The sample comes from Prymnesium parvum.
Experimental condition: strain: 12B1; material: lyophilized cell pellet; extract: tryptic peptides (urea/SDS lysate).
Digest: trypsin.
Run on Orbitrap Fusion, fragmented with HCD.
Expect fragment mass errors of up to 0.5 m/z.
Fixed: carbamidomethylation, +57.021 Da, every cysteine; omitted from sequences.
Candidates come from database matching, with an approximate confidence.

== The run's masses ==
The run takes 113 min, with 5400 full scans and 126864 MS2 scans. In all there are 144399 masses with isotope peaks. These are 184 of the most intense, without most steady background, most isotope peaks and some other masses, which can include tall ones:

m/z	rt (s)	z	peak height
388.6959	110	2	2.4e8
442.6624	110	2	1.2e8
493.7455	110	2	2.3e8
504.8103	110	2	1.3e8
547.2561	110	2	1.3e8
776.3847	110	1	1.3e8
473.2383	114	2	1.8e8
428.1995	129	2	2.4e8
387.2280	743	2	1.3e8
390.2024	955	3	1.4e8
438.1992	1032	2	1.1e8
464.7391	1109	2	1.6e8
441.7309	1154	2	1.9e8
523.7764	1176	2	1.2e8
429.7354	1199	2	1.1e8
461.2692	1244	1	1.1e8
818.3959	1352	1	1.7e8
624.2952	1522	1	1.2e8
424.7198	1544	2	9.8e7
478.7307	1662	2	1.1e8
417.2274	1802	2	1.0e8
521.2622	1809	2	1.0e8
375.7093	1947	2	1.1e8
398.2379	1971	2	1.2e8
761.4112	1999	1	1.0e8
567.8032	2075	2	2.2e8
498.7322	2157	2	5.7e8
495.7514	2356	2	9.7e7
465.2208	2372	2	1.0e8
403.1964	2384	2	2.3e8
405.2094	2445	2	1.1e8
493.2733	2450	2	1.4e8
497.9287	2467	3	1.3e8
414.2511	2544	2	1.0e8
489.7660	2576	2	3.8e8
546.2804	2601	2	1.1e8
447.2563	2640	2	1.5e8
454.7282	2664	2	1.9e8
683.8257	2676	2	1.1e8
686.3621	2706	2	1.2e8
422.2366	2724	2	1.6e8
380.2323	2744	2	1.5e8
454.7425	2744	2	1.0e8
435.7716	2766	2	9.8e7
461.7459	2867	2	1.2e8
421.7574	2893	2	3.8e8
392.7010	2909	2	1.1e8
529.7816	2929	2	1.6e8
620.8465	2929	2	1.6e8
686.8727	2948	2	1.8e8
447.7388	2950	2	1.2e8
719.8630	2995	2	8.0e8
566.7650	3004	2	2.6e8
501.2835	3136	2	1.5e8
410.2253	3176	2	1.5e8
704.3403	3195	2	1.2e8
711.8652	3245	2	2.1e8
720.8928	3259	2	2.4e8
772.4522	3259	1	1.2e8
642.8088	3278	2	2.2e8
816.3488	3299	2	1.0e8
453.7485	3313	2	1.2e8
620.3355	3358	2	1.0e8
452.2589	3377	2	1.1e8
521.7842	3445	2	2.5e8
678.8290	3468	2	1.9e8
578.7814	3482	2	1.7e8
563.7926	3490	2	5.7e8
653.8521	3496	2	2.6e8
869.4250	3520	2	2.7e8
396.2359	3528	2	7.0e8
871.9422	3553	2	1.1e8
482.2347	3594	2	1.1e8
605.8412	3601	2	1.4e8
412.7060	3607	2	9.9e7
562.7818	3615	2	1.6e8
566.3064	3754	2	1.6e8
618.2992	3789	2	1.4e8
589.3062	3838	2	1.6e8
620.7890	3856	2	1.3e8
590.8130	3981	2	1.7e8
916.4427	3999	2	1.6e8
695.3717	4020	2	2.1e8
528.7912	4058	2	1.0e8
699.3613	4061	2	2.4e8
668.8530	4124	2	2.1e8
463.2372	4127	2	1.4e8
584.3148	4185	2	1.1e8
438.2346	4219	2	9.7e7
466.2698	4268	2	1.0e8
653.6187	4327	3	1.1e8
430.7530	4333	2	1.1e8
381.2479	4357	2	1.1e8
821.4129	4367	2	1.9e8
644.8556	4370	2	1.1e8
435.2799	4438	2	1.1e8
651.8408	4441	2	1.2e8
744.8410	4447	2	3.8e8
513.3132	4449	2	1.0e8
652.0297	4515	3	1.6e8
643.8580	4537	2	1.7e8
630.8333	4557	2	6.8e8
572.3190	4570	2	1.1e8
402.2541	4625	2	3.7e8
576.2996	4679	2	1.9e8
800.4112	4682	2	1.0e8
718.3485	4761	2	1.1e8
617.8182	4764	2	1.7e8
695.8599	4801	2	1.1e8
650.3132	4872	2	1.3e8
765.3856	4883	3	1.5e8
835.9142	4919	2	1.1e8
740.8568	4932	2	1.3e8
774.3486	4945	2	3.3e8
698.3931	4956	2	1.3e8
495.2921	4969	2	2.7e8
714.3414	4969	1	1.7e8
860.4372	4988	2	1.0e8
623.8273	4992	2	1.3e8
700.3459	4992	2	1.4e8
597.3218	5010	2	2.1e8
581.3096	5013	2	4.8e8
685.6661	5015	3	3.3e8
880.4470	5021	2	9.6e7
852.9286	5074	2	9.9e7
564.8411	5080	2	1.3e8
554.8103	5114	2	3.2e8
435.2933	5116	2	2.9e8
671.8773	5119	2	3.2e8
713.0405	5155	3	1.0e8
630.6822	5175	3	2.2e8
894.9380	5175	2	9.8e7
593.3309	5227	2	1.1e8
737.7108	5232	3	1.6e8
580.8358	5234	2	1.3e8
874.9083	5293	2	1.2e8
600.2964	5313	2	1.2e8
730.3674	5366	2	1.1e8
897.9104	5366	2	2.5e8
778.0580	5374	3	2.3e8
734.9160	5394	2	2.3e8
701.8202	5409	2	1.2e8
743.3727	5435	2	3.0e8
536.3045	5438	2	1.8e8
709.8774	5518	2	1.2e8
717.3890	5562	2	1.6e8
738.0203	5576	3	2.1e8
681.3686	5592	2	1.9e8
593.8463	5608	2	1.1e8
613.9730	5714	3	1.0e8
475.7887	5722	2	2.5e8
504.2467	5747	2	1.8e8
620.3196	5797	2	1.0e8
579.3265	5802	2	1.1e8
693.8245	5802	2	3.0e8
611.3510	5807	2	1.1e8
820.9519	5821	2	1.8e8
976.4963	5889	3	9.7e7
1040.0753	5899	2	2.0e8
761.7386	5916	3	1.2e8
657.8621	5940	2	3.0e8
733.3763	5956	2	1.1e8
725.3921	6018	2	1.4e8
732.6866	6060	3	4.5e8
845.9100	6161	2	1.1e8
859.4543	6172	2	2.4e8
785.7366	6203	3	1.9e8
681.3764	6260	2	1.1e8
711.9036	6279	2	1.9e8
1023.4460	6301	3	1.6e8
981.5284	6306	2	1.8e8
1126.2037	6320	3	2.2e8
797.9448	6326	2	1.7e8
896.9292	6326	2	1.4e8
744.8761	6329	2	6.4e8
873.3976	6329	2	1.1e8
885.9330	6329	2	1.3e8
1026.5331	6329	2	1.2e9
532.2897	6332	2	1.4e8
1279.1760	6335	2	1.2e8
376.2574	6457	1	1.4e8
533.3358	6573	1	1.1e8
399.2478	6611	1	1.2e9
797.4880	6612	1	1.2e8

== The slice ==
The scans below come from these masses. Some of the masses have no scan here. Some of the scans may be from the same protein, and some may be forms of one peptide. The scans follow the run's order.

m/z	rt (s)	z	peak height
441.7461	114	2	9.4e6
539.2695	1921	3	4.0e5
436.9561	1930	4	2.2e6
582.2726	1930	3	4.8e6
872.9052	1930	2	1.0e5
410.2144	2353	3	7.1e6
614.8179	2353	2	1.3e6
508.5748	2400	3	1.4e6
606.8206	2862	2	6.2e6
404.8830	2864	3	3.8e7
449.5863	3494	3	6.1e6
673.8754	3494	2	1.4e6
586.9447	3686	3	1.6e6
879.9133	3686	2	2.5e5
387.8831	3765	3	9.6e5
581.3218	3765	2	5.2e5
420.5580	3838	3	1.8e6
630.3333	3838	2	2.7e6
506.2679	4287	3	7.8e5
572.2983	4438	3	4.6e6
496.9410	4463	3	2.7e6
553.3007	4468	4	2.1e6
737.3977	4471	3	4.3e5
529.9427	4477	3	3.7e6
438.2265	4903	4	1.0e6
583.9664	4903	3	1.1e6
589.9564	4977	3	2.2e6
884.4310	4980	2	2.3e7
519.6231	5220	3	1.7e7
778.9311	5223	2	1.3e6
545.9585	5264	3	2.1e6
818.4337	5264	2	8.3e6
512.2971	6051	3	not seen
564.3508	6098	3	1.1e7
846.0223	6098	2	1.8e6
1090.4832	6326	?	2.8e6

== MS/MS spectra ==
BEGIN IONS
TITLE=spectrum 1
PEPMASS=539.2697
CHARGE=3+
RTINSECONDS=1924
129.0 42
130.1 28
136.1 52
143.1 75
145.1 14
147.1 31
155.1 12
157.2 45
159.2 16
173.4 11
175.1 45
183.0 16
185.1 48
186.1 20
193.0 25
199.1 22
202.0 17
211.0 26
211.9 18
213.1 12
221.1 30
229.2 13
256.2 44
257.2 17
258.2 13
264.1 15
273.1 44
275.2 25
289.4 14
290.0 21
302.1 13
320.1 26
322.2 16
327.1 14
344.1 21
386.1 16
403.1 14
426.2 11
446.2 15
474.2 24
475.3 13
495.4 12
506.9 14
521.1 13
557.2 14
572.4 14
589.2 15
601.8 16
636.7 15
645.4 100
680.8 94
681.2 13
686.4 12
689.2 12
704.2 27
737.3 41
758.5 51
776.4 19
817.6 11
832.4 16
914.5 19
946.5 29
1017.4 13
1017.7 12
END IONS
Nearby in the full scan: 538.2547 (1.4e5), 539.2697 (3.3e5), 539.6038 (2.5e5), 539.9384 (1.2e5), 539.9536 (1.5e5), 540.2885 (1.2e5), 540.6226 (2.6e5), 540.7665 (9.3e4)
Proposed sequence: AALASNAANKDDAIDR, probability 99%
Peaks accounted for: b2 = 143.1, y1-18 = 157.2, y1 = 175.1, b3 = 256.2, y2 = 290.0, y3 = 403.1, y4 = 474.2, y5 = 589.2, y11(2+) = 601.8, y12(2+) = 645.4, y13(2+) = 680.8, y6 = 704.2, y14(2+) = 737.3, y7 = 832.4, y8 = 946.5, y9 = 1017.4

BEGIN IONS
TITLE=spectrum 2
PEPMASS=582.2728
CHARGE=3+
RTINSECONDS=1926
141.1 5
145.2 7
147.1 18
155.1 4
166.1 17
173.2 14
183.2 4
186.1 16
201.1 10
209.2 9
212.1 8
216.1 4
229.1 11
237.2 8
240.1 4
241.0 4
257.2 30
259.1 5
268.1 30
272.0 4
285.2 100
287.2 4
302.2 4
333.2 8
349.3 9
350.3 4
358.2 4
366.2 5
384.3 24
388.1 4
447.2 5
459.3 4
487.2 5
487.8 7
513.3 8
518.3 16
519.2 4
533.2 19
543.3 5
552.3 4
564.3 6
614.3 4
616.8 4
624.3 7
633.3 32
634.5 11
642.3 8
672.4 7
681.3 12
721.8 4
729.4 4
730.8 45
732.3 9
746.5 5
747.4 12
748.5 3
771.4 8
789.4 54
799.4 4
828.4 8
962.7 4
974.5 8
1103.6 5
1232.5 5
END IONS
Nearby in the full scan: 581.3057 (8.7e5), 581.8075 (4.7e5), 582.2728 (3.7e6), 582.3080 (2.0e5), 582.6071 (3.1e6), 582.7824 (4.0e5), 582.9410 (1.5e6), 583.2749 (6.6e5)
Proposed sequence: FHVEEEGKGVDANGEK, probability 99%
Peaks accounted for: y1 = 147.1, a2 or b4(2+) = 257.2, b2-17 = 268.1, b2 = 285.2, y3 = 333.2, b3 = 384.3, y4 = 447.2, y9(2+) = 459.3, b4 = 513.3, y5 = 518.3, y5 iso1 = 519.2, y11-18(2+) = 543.3, y11(2+) = 552.3, y12(2+) = 616.8, b5-18 = 624.3, y6 = 633.3, y6 iso1 = 634.5, b5 = 642.3, y13-18(2+) = 672.4, y13(2+) = 681.3, y14(2+) = 730.8, y7 = 732.3, b6 = 771.4, y8 = 789.4, y15(2+) = 799.4, b7 = 828.4, y10 = 974.5, y11 = 1103.6, y12 = 1232.5

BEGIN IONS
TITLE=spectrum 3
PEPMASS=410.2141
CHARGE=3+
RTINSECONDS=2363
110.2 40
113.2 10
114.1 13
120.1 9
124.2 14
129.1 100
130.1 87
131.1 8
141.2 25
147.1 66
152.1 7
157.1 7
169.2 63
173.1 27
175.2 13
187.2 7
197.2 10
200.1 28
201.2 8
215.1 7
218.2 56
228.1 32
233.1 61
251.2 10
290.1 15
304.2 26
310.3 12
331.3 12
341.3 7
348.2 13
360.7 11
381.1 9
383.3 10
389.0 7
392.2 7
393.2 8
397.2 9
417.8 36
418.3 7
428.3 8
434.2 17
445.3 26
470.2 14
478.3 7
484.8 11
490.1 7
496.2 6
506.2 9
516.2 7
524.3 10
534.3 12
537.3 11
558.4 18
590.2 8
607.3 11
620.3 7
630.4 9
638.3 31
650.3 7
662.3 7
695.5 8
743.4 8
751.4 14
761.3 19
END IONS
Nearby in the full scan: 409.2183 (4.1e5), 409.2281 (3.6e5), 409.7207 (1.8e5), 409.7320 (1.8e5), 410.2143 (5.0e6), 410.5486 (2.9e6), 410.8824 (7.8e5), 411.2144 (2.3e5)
Proposed sequence: M[Oxidation]ITGDHLNIAK, probability 99%
Peaks accounted for: immonium H = 110.2, a1 = 120.1, y1-18 = 129.1, y1 = 147.1, y2-18 = 200.1, y2 = 218.2, a2 = 233.1, y8(3+) = 290.1, y3 = 331.3, y6(2+) = 348.2, y4-17 = 428.3, y8(2+) = 434.2, y4 = 445.3, y9(2+) = 484.8, b5-18 = 516.2, b5 = 534.3, y5 = 558.4, y6 = 695.5

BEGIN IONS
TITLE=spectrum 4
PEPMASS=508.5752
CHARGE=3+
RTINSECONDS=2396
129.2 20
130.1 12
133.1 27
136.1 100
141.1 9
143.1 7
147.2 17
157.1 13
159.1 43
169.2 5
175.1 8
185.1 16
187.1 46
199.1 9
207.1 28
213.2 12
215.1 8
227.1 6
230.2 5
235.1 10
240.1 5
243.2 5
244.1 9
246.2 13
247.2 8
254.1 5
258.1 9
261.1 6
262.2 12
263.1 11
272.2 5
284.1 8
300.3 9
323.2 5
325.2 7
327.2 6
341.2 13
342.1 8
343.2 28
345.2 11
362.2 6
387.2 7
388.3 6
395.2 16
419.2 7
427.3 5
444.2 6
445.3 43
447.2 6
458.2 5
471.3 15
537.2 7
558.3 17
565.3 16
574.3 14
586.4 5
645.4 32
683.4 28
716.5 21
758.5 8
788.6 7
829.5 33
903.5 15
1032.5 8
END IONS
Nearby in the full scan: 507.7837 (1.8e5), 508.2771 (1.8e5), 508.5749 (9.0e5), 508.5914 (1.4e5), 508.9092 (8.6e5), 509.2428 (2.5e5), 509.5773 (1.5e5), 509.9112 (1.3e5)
Proposed sequence: YACPEGYPDKPVK, probability 99%
Peaks accounted for: y1-18 = 129.2, immonium Y = 136.1, y1 = 147.2, a2 = 207.1, b2 = 235.1, y2 = 246.2, y3-18 = 325.2, y3 = 343.2, y9(3+) = 345.2, b3 = 395.2, y4 = 471.3, y10(2+) = 565.3, y5 = 586.4, y11(2+) = 645.4, y6 = 683.4, y7-17 = 829.5, y8 = 903.5, y9 = 1032.5

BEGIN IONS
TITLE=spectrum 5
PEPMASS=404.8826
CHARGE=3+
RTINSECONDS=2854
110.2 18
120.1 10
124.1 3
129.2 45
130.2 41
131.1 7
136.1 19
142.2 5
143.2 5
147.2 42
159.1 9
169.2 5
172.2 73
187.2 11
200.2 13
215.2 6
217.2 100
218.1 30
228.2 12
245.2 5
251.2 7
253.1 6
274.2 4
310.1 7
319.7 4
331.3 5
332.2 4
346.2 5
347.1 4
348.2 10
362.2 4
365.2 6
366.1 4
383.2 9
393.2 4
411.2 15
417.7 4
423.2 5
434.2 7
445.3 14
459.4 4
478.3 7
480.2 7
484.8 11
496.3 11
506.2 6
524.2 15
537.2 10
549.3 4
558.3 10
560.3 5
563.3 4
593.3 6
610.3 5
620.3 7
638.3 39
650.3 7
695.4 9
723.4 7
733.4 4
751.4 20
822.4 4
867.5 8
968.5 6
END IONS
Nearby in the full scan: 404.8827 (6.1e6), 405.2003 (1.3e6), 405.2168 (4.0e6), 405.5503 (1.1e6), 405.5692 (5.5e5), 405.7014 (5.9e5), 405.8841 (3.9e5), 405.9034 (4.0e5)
Compared with scan 3, this peptide measures about 15.99 Da lighter. Recurring here: scan 3's y2, y3, y4, y5, y6, y6(2+), y8(2+) and y9(2+).
Proposed sequence: MITGDHLNIAK, probability 99%
Peaks accounted for: immonium H = 110.2, y1-18 = 129.2, y1 = 147.2, y2-18 = 200.2, a2 = 217.2, y2 = 218.1, b2-17 = 228.2, b2 = 245.2, y3 = 331.3, b3 = 346.2, y6(2+) = 348.2, y8(2+) = 434.2, y4 = 445.3, y9(2+) = 484.8, y5 = 558.3, y6 = 695.4, y8 = 867.5, y9 = 968.5

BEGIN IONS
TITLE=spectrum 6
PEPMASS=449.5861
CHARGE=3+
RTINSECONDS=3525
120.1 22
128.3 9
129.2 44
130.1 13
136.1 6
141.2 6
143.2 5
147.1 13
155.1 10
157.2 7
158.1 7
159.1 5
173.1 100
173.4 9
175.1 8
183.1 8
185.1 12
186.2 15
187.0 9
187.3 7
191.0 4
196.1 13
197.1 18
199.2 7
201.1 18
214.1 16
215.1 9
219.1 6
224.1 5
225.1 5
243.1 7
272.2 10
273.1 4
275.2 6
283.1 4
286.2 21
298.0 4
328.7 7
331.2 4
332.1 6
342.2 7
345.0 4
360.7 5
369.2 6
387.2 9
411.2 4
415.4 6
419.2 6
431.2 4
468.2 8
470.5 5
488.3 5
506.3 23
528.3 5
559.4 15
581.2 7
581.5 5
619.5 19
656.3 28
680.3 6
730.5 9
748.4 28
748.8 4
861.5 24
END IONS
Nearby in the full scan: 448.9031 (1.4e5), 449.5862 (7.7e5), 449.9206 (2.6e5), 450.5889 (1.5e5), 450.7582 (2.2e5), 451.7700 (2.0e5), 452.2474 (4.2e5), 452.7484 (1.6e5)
Proposed sequence: TVADVIEISSGKK, probability 99%
Peaks accounted for: y1-18 = 129.2, y1 = 147.1, a2 = 173.1, b2-18 = 183.1, b2 = 201.1, b3 = 272.2, y2 = 275.2, b4-18 = 369.2, b4 = 387.2, y4 = 419.2, y8(2+) = 431.2, b5-18 = 468.2, y5-18 = 488.3, y5 = 506.3, y6 = 619.5, y7 = 748.4, y8 = 861.5

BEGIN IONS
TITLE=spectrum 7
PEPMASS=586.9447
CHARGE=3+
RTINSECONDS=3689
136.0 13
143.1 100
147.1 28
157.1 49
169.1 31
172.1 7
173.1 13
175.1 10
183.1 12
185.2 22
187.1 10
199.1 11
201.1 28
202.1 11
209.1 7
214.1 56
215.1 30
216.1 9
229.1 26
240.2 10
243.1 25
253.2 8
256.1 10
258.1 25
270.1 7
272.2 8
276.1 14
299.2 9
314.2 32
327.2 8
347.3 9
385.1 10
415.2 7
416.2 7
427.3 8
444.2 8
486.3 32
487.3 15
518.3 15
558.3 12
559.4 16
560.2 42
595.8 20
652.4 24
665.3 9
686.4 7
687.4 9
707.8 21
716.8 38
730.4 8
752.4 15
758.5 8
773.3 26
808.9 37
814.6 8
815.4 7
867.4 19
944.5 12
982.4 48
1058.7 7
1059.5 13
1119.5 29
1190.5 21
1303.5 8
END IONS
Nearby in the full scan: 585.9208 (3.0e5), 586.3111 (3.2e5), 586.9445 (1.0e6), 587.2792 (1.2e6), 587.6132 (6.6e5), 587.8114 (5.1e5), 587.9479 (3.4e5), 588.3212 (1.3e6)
Proposed sequence: AAAIELAHDDSFGNAEK, probability 99%
Peaks accounted for: b2 = 143.1, y1 = 147.1, b3 = 214.1, y2-18 = 258.1, y2 = 276.1, a4 = 299.2, b4 = 327.2, y3 = 347.3, y4-17 = 444.2, y5 = 518.3, y10(2+) = 560.2, y11(2+) = 595.8, y12(2+) = 652.4, y6 = 665.3, y13(2+) = 716.8, y7 = 752.4, y14(2+) = 773.3, y15(2+) = 808.9, y8 = 867.4, y9 = 982.4, y10 = 1119.5, y11 = 1190.5, y12 = 1303.5

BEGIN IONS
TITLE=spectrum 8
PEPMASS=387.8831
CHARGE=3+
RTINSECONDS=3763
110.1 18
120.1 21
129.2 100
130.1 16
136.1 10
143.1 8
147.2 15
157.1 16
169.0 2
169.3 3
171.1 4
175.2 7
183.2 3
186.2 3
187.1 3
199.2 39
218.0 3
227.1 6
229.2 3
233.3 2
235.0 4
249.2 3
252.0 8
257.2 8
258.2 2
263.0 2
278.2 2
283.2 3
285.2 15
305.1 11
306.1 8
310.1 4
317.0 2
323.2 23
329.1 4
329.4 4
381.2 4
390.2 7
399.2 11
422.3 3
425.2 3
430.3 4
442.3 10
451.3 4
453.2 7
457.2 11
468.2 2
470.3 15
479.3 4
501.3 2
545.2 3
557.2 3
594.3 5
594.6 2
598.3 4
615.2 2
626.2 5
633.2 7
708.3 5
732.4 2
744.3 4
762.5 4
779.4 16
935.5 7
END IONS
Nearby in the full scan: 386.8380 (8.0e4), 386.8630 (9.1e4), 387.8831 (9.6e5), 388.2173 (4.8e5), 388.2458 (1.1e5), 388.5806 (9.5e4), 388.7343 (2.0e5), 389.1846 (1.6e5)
Proposed sequence: LLGVANHFYK, probability 99%
Peaks accounted for: immonium H = 110.1, immonium F = 120.1, y1-18 = 129.2, immonium Y = 136.1, y1 = 147.2, a2 = 199.2, b2 = 227.1, b6(2+) = 285.2, y2 = 310.1, y6(2+) = 390.2, y3 = 457.2, y4 = 594.3, y5 = 708.3, y6 = 779.4, y8 = 935.5

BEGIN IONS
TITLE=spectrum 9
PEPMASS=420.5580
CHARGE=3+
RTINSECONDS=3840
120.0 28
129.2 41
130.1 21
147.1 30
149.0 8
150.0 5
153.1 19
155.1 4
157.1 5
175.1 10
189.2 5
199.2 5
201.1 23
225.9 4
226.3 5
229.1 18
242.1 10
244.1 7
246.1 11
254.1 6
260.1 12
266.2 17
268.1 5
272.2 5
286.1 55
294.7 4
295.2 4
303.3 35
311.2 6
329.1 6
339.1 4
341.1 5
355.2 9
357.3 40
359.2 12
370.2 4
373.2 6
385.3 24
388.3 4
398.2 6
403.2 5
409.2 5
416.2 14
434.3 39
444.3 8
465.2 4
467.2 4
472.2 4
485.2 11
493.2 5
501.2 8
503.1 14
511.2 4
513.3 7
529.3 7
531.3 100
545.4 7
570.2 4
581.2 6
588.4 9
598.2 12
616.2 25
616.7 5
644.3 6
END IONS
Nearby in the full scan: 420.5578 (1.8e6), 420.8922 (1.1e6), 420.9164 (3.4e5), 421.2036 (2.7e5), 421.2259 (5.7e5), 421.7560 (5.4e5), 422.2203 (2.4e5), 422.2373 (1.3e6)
Proposed sequence: DKDGSLLPMGVK, probability 99%
Peaks accounted for: y1-18 = 129.2, y1 = 147.1, y2-17 = 229.1, b2 = 244.1, y2 = 246.1, y5(2+) = 266.2, y3-17 = 286.1, y3 = 303.3, b3 = 359.2, b4-18 = 398.2, b4 or y4-18 = 416.2, y4 = 434.3, b5-18 = 485.2, b5 = 503.1, y5 = 531.3, b6 = 616.2, y6 = 644.3

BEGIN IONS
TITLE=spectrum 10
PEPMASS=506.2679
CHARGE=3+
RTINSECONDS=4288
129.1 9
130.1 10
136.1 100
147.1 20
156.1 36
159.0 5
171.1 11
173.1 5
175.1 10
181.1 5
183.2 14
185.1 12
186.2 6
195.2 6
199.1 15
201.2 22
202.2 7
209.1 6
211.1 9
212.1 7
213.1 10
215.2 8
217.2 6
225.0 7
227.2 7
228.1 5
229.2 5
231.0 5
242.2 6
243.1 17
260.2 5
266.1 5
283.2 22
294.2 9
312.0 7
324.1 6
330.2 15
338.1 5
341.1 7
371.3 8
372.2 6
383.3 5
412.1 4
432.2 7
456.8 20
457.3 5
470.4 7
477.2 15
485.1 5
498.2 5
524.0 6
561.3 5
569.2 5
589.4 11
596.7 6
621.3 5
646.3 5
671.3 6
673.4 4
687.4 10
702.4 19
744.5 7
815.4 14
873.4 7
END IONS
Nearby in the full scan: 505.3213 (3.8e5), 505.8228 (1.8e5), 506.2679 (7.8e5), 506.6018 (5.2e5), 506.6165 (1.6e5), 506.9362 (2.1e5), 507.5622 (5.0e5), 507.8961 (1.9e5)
Proposed sequence: no confident match

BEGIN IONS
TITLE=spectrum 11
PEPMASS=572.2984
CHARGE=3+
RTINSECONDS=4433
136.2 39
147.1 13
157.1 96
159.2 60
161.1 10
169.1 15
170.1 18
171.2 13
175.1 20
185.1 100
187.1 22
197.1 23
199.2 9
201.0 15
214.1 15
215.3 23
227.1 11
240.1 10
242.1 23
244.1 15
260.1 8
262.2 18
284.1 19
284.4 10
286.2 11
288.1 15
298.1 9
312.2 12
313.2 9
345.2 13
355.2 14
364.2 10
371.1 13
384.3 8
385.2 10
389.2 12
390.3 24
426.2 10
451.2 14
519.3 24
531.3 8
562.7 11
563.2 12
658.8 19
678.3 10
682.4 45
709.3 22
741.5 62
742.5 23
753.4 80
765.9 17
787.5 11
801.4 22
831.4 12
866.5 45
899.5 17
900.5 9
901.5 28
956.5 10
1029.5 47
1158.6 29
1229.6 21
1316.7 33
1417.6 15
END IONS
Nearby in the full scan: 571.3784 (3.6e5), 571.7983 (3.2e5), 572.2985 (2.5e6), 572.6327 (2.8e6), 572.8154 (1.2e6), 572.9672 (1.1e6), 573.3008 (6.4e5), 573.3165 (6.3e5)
Proposed sequence: IALTSAEYLAYEKDK, probability 99%
Peaks accounted for: immonium Y = 136.2, y1 = 147.1, a2 = 157.1, b2 = 185.1, y4(2+) = 260.1, y2 = 262.2, b3 = 298.1, y3 = 390.3, y4 = 519.3, y11(2+) = 658.8, y5 = 682.4, y12(2+) = 709.3, y6 = 753.4, y13(2+) = 765.9, y14(2+) = 801.4, b8-18 = 831.4, y7 = 866.5, y8 = 1029.5, y9 = 1158.6, y10 = 1229.6, y11 = 1316.7, y12 = 1417.6

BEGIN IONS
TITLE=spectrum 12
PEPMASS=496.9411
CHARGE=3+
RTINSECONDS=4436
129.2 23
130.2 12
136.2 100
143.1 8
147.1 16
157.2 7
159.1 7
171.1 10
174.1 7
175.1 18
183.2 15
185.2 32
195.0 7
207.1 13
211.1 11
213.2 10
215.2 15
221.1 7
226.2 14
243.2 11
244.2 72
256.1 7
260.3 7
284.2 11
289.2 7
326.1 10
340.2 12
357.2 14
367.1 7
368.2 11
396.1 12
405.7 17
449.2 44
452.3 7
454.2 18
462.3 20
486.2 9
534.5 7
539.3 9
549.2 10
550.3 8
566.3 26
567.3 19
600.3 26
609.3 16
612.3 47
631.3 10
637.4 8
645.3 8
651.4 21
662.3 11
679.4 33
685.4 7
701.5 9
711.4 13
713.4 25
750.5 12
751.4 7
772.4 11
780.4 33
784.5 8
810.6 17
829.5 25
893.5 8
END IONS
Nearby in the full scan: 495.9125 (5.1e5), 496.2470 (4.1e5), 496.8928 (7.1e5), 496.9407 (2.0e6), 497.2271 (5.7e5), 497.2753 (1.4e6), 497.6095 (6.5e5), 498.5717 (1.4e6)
Proposed sequence: NSGHIGLPLENIPK, probability 99%
Peaks accounted for: y1 = 147.1, a2 = 174.1, y2-18 = 226.2, y2 = 244.2, b7(2+) or y3-17 = 340.2, y3 or y6(2+) = 357.2, a4 = 368.2, b4 = 396.1, y7(2+) = 405.7, y4-17 = 454.2, y8(2+) = 462.3, b6-17 = 549.2, b6 = 566.3, y5 = 600.3, b7 = 679.4, y6 = 713.4, y7 = 810.6

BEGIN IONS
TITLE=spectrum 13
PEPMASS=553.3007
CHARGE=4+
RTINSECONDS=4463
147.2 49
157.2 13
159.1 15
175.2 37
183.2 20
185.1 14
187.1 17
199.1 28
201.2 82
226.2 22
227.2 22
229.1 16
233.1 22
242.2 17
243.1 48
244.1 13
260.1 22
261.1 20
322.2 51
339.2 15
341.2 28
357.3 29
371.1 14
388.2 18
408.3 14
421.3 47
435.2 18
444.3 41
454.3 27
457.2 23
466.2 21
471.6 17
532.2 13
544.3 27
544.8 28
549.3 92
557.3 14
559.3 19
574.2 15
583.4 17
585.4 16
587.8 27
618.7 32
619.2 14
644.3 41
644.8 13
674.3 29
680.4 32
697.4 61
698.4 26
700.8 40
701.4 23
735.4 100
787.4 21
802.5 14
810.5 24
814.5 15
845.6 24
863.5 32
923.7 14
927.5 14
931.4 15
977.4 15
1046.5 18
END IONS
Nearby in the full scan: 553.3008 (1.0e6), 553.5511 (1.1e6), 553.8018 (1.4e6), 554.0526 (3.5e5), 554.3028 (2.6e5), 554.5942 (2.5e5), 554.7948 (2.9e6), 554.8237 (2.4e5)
Proposed sequence: DLKPENILLKDEKDDSPIK, probability 99%
Peaks accounted for: y1 = 147.2, a2 = 201.2, b2 = 229.1, y2-18 = 242.2, y2-17 = 243.1, y2 = 260.1, b3-18 or y3-18 = 339.2, y3 or b3 = 357.3, y4 = 444.3, b4 = 454.3, y8(2+) = 466.2, y5 = 559.3, b5 = 583.4, y10(2+) = 587.8, y16(3+) or b16(3+) = 618.7, y11(2+) = 644.3, y6 = 674.3, b6-17 = 680.4, b6 = 697.4, b6 iso1 = 698.4, y12(2+) = 700.8, y7 = 802.5, b7 = 810.5, y14(2+) = 814.5, b8 = 923.7, b16(2+) or y16(2+) = 927.5, y8 = 931.4, y9 = 1046.5

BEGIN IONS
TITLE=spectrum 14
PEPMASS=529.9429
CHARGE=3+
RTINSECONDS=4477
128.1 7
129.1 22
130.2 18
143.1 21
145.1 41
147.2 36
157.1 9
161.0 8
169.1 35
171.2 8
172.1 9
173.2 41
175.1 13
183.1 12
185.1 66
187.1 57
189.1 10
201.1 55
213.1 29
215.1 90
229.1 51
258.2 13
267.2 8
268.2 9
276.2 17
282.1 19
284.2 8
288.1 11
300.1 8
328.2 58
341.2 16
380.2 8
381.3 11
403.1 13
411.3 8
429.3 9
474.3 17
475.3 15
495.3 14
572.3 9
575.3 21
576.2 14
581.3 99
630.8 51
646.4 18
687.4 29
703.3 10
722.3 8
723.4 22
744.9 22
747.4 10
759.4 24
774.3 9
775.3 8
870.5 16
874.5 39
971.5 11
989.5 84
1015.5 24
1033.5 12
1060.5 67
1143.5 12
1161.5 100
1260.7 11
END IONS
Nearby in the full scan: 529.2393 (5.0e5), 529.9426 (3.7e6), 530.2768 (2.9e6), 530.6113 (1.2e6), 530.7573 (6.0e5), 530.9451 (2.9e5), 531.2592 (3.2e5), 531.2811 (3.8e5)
Proposed sequence: VDLVTADDLDRVEK, probability 99%
Peaks accounted for: y1-18 = 129.1, y1 = 147.2, a2 = 187.1, b2 = 215.1, y2-18 = 258.2, y2 = 276.2, b3 = 328.2, y6(2+) = 380.2, y8(2+) = 495.3, y10-18(2+) = 572.3, y10(2+) = 581.3, y11(2+) = 630.8, y5 = 646.4, y12(2+) = 687.4, y13(2+) = 744.9, y6 = 759.4, y7 = 874.5, y8-18 = 971.5, y8 = 989.5, y9 = 1060.5, y10 = 1161.5, y11 = 1260.7

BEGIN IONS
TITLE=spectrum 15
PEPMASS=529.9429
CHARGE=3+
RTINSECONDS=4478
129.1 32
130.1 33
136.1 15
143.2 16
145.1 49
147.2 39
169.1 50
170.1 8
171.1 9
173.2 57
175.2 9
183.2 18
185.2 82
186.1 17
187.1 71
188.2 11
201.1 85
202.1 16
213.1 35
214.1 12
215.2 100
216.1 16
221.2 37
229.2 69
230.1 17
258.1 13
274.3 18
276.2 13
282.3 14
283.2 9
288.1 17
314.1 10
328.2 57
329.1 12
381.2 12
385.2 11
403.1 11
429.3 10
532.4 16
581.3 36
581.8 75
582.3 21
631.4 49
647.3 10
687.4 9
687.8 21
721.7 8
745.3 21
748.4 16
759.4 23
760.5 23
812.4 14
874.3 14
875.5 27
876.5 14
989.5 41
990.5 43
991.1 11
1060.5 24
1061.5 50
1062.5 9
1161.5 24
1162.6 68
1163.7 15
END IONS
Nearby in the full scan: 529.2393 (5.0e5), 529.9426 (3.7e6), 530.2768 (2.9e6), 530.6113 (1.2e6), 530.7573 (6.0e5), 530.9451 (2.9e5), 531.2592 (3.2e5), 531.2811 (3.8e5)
The same precursor as scan 14 and at about the same time. Recurring here: scan 14's y6, y7, y8, y9, y10, y10(2+), y12(2+) and y13(2+).
Proposed sequence: VDLVTADDLDRVEK, probability 99%
Peaks accounted for: y1-18 = 129.1, y1-17 = 130.1, y1 = 147.2, a2 = 187.1, b2 = 215.2, y2-18 = 258.1, y2 = 276.2, b3 = 328.2, y10(2+) = 581.8, y12(2+) = 687.8, b13(2+) = 721.7, y13(2+) = 745.3, y6 = 759.4, y7 = 874.3, y8 = 989.5, y9 = 1060.5, y10 = 1161.5

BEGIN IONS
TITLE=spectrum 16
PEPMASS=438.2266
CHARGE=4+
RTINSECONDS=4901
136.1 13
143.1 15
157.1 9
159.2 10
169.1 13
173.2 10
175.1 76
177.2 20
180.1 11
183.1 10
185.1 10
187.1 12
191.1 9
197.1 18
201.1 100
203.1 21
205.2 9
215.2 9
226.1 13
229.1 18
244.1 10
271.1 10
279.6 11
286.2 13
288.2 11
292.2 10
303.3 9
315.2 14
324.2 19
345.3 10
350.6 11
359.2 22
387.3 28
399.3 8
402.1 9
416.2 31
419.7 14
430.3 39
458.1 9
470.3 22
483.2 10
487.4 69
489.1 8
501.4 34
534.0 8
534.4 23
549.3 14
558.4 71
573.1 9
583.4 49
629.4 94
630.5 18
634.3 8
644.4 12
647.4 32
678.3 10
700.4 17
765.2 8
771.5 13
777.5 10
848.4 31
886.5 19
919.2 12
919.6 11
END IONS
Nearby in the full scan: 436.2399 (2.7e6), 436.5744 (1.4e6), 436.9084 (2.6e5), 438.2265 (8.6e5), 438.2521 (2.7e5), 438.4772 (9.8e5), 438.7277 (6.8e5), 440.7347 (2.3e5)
Proposed sequence: MAGFDKDVDAAAAALRK, probability 99%
Peaks accounted for: a2 = 175.1, b2-18 = 185.1, b2 = 203.1, y2-17 = 286.2, y2 = 303.3, y6(2+) = 315.2, y3-17 = 399.3, y3 = 416.2, y4-17 = 470.3, y4 = 487.4, y5 = 558.4, y6 = 629.4, y6 iso1 = 630.5, y7 = 700.4, y8 = 771.5, y9 = 886.5

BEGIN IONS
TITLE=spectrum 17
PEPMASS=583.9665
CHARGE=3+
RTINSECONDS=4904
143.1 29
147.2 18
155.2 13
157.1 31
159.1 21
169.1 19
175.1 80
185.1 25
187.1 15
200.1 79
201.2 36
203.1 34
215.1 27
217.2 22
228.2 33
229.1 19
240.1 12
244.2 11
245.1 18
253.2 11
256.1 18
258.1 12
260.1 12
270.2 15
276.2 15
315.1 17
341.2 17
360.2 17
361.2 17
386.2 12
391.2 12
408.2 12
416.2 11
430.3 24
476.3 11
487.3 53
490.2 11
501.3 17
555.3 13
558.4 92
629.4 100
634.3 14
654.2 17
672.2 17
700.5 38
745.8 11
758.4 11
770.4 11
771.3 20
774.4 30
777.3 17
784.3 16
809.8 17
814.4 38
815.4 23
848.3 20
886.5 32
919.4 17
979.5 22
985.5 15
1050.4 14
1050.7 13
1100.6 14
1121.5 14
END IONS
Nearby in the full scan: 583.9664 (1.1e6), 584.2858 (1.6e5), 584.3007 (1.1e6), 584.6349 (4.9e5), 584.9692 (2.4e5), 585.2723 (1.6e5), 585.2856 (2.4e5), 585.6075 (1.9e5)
Same neutral mass as scan 16, in a different charge state and at about the same time. The peaks in common include that scan's b2, y3, y4, y5, y6, y7 and y9.
Proposed sequence: MAGFDKDVDAAAAALRK, probability 99%
Peaks accounted for: y1 = 147.2, a2 = 175.1, b2-18 = 185.1, b2 = 203.1, y4(2+) = 244.2, y8(3+) = 258.1, b3 = 260.1, y8(2+) = 386.2, y3 = 416.2, y4 = 487.3, b9(2+) = 490.2, y5 = 558.4, y6 = 629.4, y13(2+) = 672.2, y7 = 700.5, y14(2+) = 745.8, y15(2+) = 774.4, y16(2+) = 809.8, y9 = 886.5, b9 = 979.5, y10 = 985.5, b10 = 1050.4, y11 = 1100.6, b11 = 1121.5

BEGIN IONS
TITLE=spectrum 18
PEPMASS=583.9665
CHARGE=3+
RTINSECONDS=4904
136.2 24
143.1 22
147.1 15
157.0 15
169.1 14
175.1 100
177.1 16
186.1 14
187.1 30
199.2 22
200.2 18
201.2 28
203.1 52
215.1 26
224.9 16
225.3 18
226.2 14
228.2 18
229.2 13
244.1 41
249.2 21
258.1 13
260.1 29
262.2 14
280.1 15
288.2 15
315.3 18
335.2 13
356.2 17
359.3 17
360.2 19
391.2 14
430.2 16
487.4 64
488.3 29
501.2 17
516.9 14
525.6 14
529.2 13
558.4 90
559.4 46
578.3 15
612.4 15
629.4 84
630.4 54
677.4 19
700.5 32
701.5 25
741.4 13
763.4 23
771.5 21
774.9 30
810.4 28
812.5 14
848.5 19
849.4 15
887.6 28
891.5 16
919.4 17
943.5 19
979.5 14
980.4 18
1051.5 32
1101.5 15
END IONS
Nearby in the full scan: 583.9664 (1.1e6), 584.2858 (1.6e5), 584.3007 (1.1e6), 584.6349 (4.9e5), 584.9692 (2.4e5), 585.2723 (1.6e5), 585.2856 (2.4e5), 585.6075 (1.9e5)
Same precursor as scan 17 and at about the same time. Shared peaks include that scan's b3, b9, y1, y4, y4(2+), y5, y6 and y7.
Proposed sequence: MAGFDKDVDAAAAALRK, probability 99%
Peaks accounted for: y1 = 147.1, a2 = 175.1, b2 = 203.1, y4(2+) = 244.1, b3 = 260.1, y6(2+) = 315.3, y4 = 487.4, b10-18(2+) or y15(3+) = 516.9, y5 = 558.4, prec-18(3+) = 578.3, y6-17 = 612.4, y6 = 629.4, y7 = 700.5, y8 = 771.5, b9 = 979.5

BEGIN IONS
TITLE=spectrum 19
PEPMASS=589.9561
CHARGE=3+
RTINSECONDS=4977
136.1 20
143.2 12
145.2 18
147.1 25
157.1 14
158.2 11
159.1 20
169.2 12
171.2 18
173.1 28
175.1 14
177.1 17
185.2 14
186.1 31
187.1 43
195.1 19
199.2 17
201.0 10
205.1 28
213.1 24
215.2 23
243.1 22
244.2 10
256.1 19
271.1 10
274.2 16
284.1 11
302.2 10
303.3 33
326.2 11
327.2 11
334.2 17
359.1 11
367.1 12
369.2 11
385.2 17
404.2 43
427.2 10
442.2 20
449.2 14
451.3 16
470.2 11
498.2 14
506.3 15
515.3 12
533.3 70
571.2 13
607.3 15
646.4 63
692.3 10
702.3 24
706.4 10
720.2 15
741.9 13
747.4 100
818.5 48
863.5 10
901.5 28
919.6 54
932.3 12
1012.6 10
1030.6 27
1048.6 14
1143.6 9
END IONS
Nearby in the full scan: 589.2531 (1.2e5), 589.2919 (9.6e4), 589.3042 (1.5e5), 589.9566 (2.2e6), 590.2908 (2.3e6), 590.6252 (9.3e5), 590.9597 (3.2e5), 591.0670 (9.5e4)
Proposed sequence: FGEDGTIETATLETGVK, probability 99%
Peaks accounted for: y1 = 147.1, a2 = 177.1, b2-18 = 187.1, b2 = 205.1, y3 = 303.3, b3 = 334.2, y4 = 404.2, b4 = 449.2, b5 = 506.3, y5-18 = 515.3, y5 = 533.3, b6 = 607.3, y6 = 646.4, b7 = 720.2, y7 = 747.4, y8 = 818.5, y9-18 = 901.5, y9 = 919.6, y10-18 = 1030.6, y10 = 1048.6

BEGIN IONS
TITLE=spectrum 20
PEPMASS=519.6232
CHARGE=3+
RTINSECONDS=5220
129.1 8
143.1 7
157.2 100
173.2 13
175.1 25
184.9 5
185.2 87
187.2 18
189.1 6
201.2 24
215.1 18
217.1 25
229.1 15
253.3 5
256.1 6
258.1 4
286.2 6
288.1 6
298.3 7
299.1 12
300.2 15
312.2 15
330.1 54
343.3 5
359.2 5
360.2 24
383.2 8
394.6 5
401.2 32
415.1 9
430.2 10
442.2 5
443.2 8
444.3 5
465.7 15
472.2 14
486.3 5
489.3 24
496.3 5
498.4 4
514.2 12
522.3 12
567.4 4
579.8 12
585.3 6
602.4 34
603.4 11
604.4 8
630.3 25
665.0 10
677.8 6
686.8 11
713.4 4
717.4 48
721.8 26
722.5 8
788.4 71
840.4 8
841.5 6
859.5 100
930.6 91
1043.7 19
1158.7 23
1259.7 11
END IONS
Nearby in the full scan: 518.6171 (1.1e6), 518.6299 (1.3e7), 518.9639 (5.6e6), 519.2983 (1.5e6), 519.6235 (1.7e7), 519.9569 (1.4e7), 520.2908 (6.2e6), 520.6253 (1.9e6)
Proposed sequence: LAITDLAAADIEGKR, probability 99%
Peaks accounted for: a2 or y1-18 = 157.2, y1 = 175.1, b2 = 185.2, y2-17 = 286.2, b3 = 298.3, y3-17 = 343.3, y6(2+) = 359.2, y3 = 360.2, y7(2+) = 394.6, y8(2+) = 430.2, y9(2+) = 465.7, y4-17 = 472.2, a5 = 486.3, y4 = 489.3, b5-18 = 496.3, y10(2+) = 522.3, y11(2+) = 579.8, y5-17 = 585.3, y5 = 602.4, y5 iso1 = 603.4, y12(2+) = 630.3, y13(2+) = 686.8, y6 = 717.4, y14(2+) = 722.5, y7 = 788.4, y8 = 859.5, y9 = 930.6, y10 = 1043.7, y11 = 1158.7, y12 = 1259.7

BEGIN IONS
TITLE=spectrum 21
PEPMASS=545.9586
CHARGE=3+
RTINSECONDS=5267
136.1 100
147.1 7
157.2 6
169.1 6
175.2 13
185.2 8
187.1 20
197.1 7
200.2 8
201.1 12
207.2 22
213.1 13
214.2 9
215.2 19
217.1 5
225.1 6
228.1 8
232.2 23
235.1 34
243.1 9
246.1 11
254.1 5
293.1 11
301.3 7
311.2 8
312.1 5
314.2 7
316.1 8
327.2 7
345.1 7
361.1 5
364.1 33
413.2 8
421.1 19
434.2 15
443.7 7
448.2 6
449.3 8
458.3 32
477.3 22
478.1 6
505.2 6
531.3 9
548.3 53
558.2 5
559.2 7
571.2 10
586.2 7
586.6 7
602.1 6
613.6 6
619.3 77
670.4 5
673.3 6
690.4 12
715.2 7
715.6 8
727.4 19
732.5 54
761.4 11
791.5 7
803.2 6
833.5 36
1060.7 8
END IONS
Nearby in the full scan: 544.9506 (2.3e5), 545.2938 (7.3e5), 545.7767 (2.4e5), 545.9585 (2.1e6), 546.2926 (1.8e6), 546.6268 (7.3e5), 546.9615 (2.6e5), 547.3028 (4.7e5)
Proposed sequence: YAEIVNITLANGTTR, probability 99%
Peaks accounted for: immonium Y = 136.1, y1-18 = 157.2, y1 = 175.2, a2 = 207.2, b2-18 = 217.1, b2 = 235.1, b3 = 364.1, y4 = 434.2, a4 = 449.3, b4 = 477.3, y5 = 548.3, b11(2+) = 602.1, y6 = 619.3, b6-17 = 673.3, b6 = 690.4, y7 = 732.5, y8 = 833.5, y10 = 1060.7

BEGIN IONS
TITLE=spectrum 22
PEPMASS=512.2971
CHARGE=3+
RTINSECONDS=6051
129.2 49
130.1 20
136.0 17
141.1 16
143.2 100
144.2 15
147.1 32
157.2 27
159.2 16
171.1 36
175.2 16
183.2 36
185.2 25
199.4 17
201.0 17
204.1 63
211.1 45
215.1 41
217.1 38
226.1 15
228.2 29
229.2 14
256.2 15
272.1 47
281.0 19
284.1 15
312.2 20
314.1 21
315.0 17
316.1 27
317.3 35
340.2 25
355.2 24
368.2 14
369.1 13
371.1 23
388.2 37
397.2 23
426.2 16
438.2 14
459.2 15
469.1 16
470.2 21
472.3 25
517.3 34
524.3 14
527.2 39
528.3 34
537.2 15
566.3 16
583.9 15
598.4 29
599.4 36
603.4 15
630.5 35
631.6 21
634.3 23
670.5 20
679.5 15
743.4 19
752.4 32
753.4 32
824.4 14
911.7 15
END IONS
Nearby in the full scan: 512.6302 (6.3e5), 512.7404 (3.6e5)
Proposed sequence: VQPLEGPALIEAIGK, probability 99%
Peaks accounted for: y1-18 = 129.2, y1 = 147.1, y3(2+) = 159.2, y2 = 204.1, b2-17 = 211.1, b2 = 228.2, y3 = 317.3, y4 = 388.2, b8(2+) = 397.2, b4 = 438.2, y5 = 517.3, y6 = 630.5, y7 = 743.4, y9 = 911.7

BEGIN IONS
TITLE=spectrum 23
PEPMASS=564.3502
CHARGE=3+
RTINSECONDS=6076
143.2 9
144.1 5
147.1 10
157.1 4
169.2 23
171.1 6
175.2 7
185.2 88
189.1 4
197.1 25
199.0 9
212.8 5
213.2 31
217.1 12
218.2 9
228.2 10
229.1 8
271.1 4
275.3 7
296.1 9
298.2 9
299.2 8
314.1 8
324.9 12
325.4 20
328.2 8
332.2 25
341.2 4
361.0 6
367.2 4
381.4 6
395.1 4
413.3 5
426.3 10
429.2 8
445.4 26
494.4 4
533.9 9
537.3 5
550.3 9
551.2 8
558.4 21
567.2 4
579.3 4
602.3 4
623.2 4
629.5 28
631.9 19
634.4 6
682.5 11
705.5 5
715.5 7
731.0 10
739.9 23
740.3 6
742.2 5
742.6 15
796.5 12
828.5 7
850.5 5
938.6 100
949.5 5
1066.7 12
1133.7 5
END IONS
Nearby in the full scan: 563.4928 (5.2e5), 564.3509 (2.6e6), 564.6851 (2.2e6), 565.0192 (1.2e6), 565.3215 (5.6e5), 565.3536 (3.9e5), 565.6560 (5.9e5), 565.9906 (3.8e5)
Proposed sequence: VLDTPVKPVLAILGGAK, probability 99%
Peaks accounted for: y1 = 147.1, a2 = 185.2, b2 = 213.2, y2 = 218.2, y3 = 275.3, b3 = 328.2, y4 = 332.2, b4 = 429.2, y5 = 445.4, y11(2+) = 533.9, y6 = 558.4, y7 = 629.5, y13(2+) = 631.9, y14(2+) = 682.5, y15-18(2+) = 731.0, y15(2+) = 739.9, y8 = 742.6, y16(2+) = 796.5, b8 = 850.5, y10 = 938.6, b9 = 949.5, y11 = 1066.7, b11 = 1133.7

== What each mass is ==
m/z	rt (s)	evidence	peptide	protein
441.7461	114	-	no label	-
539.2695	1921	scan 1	AALASNAANKDDAIDR	Plasma membrane ATPase (A0AB34IDV0)
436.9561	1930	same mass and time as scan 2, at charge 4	FHVEEEGKGVDANGEK	Phosphoglycerate kinase (A0AB34K1V0)
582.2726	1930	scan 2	FHVEEEGKGVDANGEK	Phosphoglycerate kinase (A0AB34K1V0)
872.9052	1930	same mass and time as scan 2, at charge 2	FHVEEEGKGVDANGEK	Phosphoglycerate kinase (A0AB34K1V0)
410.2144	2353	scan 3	M[Oxidation]ITGDHLNIAK	Plasma membrane ATPase (A0AB34IDV0)
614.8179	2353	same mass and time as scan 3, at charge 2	M[Oxidation]ITGDHLNIAK	Plasma membrane ATPase (A0AB34IDV0)
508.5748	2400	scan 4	YACPEGYPDKPVK	ATP-grasp domain-containing protein (A0AB34JWF2)
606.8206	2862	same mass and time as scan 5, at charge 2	MITGDHLNIAK	Plasma membrane ATPase (A0AB34IDV0)
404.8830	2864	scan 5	MITGDHLNIAK	Plasma membrane ATPase (A0AB34IDV0)
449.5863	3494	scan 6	TVADVIEISSGKK	Plasma membrane ATPase (A0AB34IDV0)
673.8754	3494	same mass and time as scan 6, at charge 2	TVADVIEISSGKK	Plasma membrane ATPase (A0AB34IDV0)
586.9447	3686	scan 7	AAAIELAHDDSFGNAEK	U-box domain-containing protein (A0AB34K825)
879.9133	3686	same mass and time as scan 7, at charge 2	AAAIELAHDDSFGNAEK	U-box domain-containing protein (A0AB34K825)
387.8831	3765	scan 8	LLGVANHFYK	(S)-ureidoglycine aminohydrolase cupin domain-containing protein (A0AB34JED3)
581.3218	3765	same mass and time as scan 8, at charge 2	LLGVANHFYK	(S)-ureidoglycine aminohydrolase cupin domain-containing protein (A0AB34JED3)
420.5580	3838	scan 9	DKDGSLLPMGVK	10 kDa chaperonin (A0AB34IQD4)
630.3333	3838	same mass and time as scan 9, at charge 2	DKDGSLLPMGVK	10 kDa chaperonin (A0AB34IQD4)
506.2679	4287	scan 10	no label	-
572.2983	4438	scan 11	IALTSAEYLAYEKDK	Vacuolar proton pump subunit B (A0AB34JWJ6)
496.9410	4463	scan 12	NSGHIGLPLENIPK	Chromatin target of PRMT1 protein C-terminal domain-containing protein (A0AB34JUH0)
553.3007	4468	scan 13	DLKPENILLKDEKDDSPIK	Protein kinase domain-containing protein (A0AB34IJG1)
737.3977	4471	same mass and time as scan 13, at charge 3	DLKPENILLKDEKDDSPIK	Protein kinase domain-containing protein (A0AB34IJG1)
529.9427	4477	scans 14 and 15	VDLVTADDLDRVEK	CobW C-terminal domain-containing protein (A0AB34IY23)
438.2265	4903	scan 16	MAGFDKDVDAAAAALRK	Plasma membrane ATPase (A0AB34IDV0)
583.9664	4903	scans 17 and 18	MAGFDKDVDAAAAALRK	Plasma membrane ATPase (A0AB34IDV0)
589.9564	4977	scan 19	FGEDGTIETATLETGVK	Phosphoglycerate kinase (A0AB34K1V0)
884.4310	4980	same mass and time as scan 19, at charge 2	FGEDGTIETATLETGVK	Phosphoglycerate kinase (A0AB34K1V0)
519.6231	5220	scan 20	LAITDLAAADIEGKR	Phosphoglycerate kinase (A0AB34K1V0)
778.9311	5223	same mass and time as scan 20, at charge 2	LAITDLAAADIEGKR	Phosphoglycerate kinase (A0AB34K1V0)
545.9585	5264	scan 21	YAEIVNITLANGTTR	Vacuolar proton pump subunit B (A0AB34JWJ6)
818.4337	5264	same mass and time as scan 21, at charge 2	YAEIVNITLANGTTR	Vacuolar proton pump subunit B (A0AB34JWJ6)
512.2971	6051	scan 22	VQPLEGPALIEAIGK	ATP-grasp domain-containing protein (A0AB34JWF2)
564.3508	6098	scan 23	VLDTPVKPVLAILGGAK	Phosphoglycerate kinase (A0AB34K1V0)
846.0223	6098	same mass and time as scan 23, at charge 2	VLDTPVKPVLAILGGAK	Phosphoglycerate kinase (A0AB34K1V0)
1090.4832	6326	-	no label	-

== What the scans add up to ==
- Scans 1, 3, 5, 6, 16, 17 and 18: 4 peptides of Plasma membrane ATPase (AB1Y20_014485, A0AB34IDV0). These scans cover residues 351-366, 375-391, 408-420 and 513-523 of its 885 residues.
- Scans 2, 19, 20 and 23: 4 peptides of Phosphoglycerate kinase (AB1Y20_015805, A0AB34K1V0). These scans cover residues 4-18, 126-141, 202-218 and 294-310 of its 419 residues.
- Scans 4 and 22: 2 peptides of ATP-grasp domain-containing protein (AB1Y20_020128, A0AB34JWF2). These scans cover residues 350-362 and 626-640 of its 1018 residues.
- Scans 11 and 21: 2 peptides of Vacuolar proton pump subunit B (AB1Y20_020079, A0AB34JWJ6). These scans cover residues 43-57 and 254-268 of its 485 residues.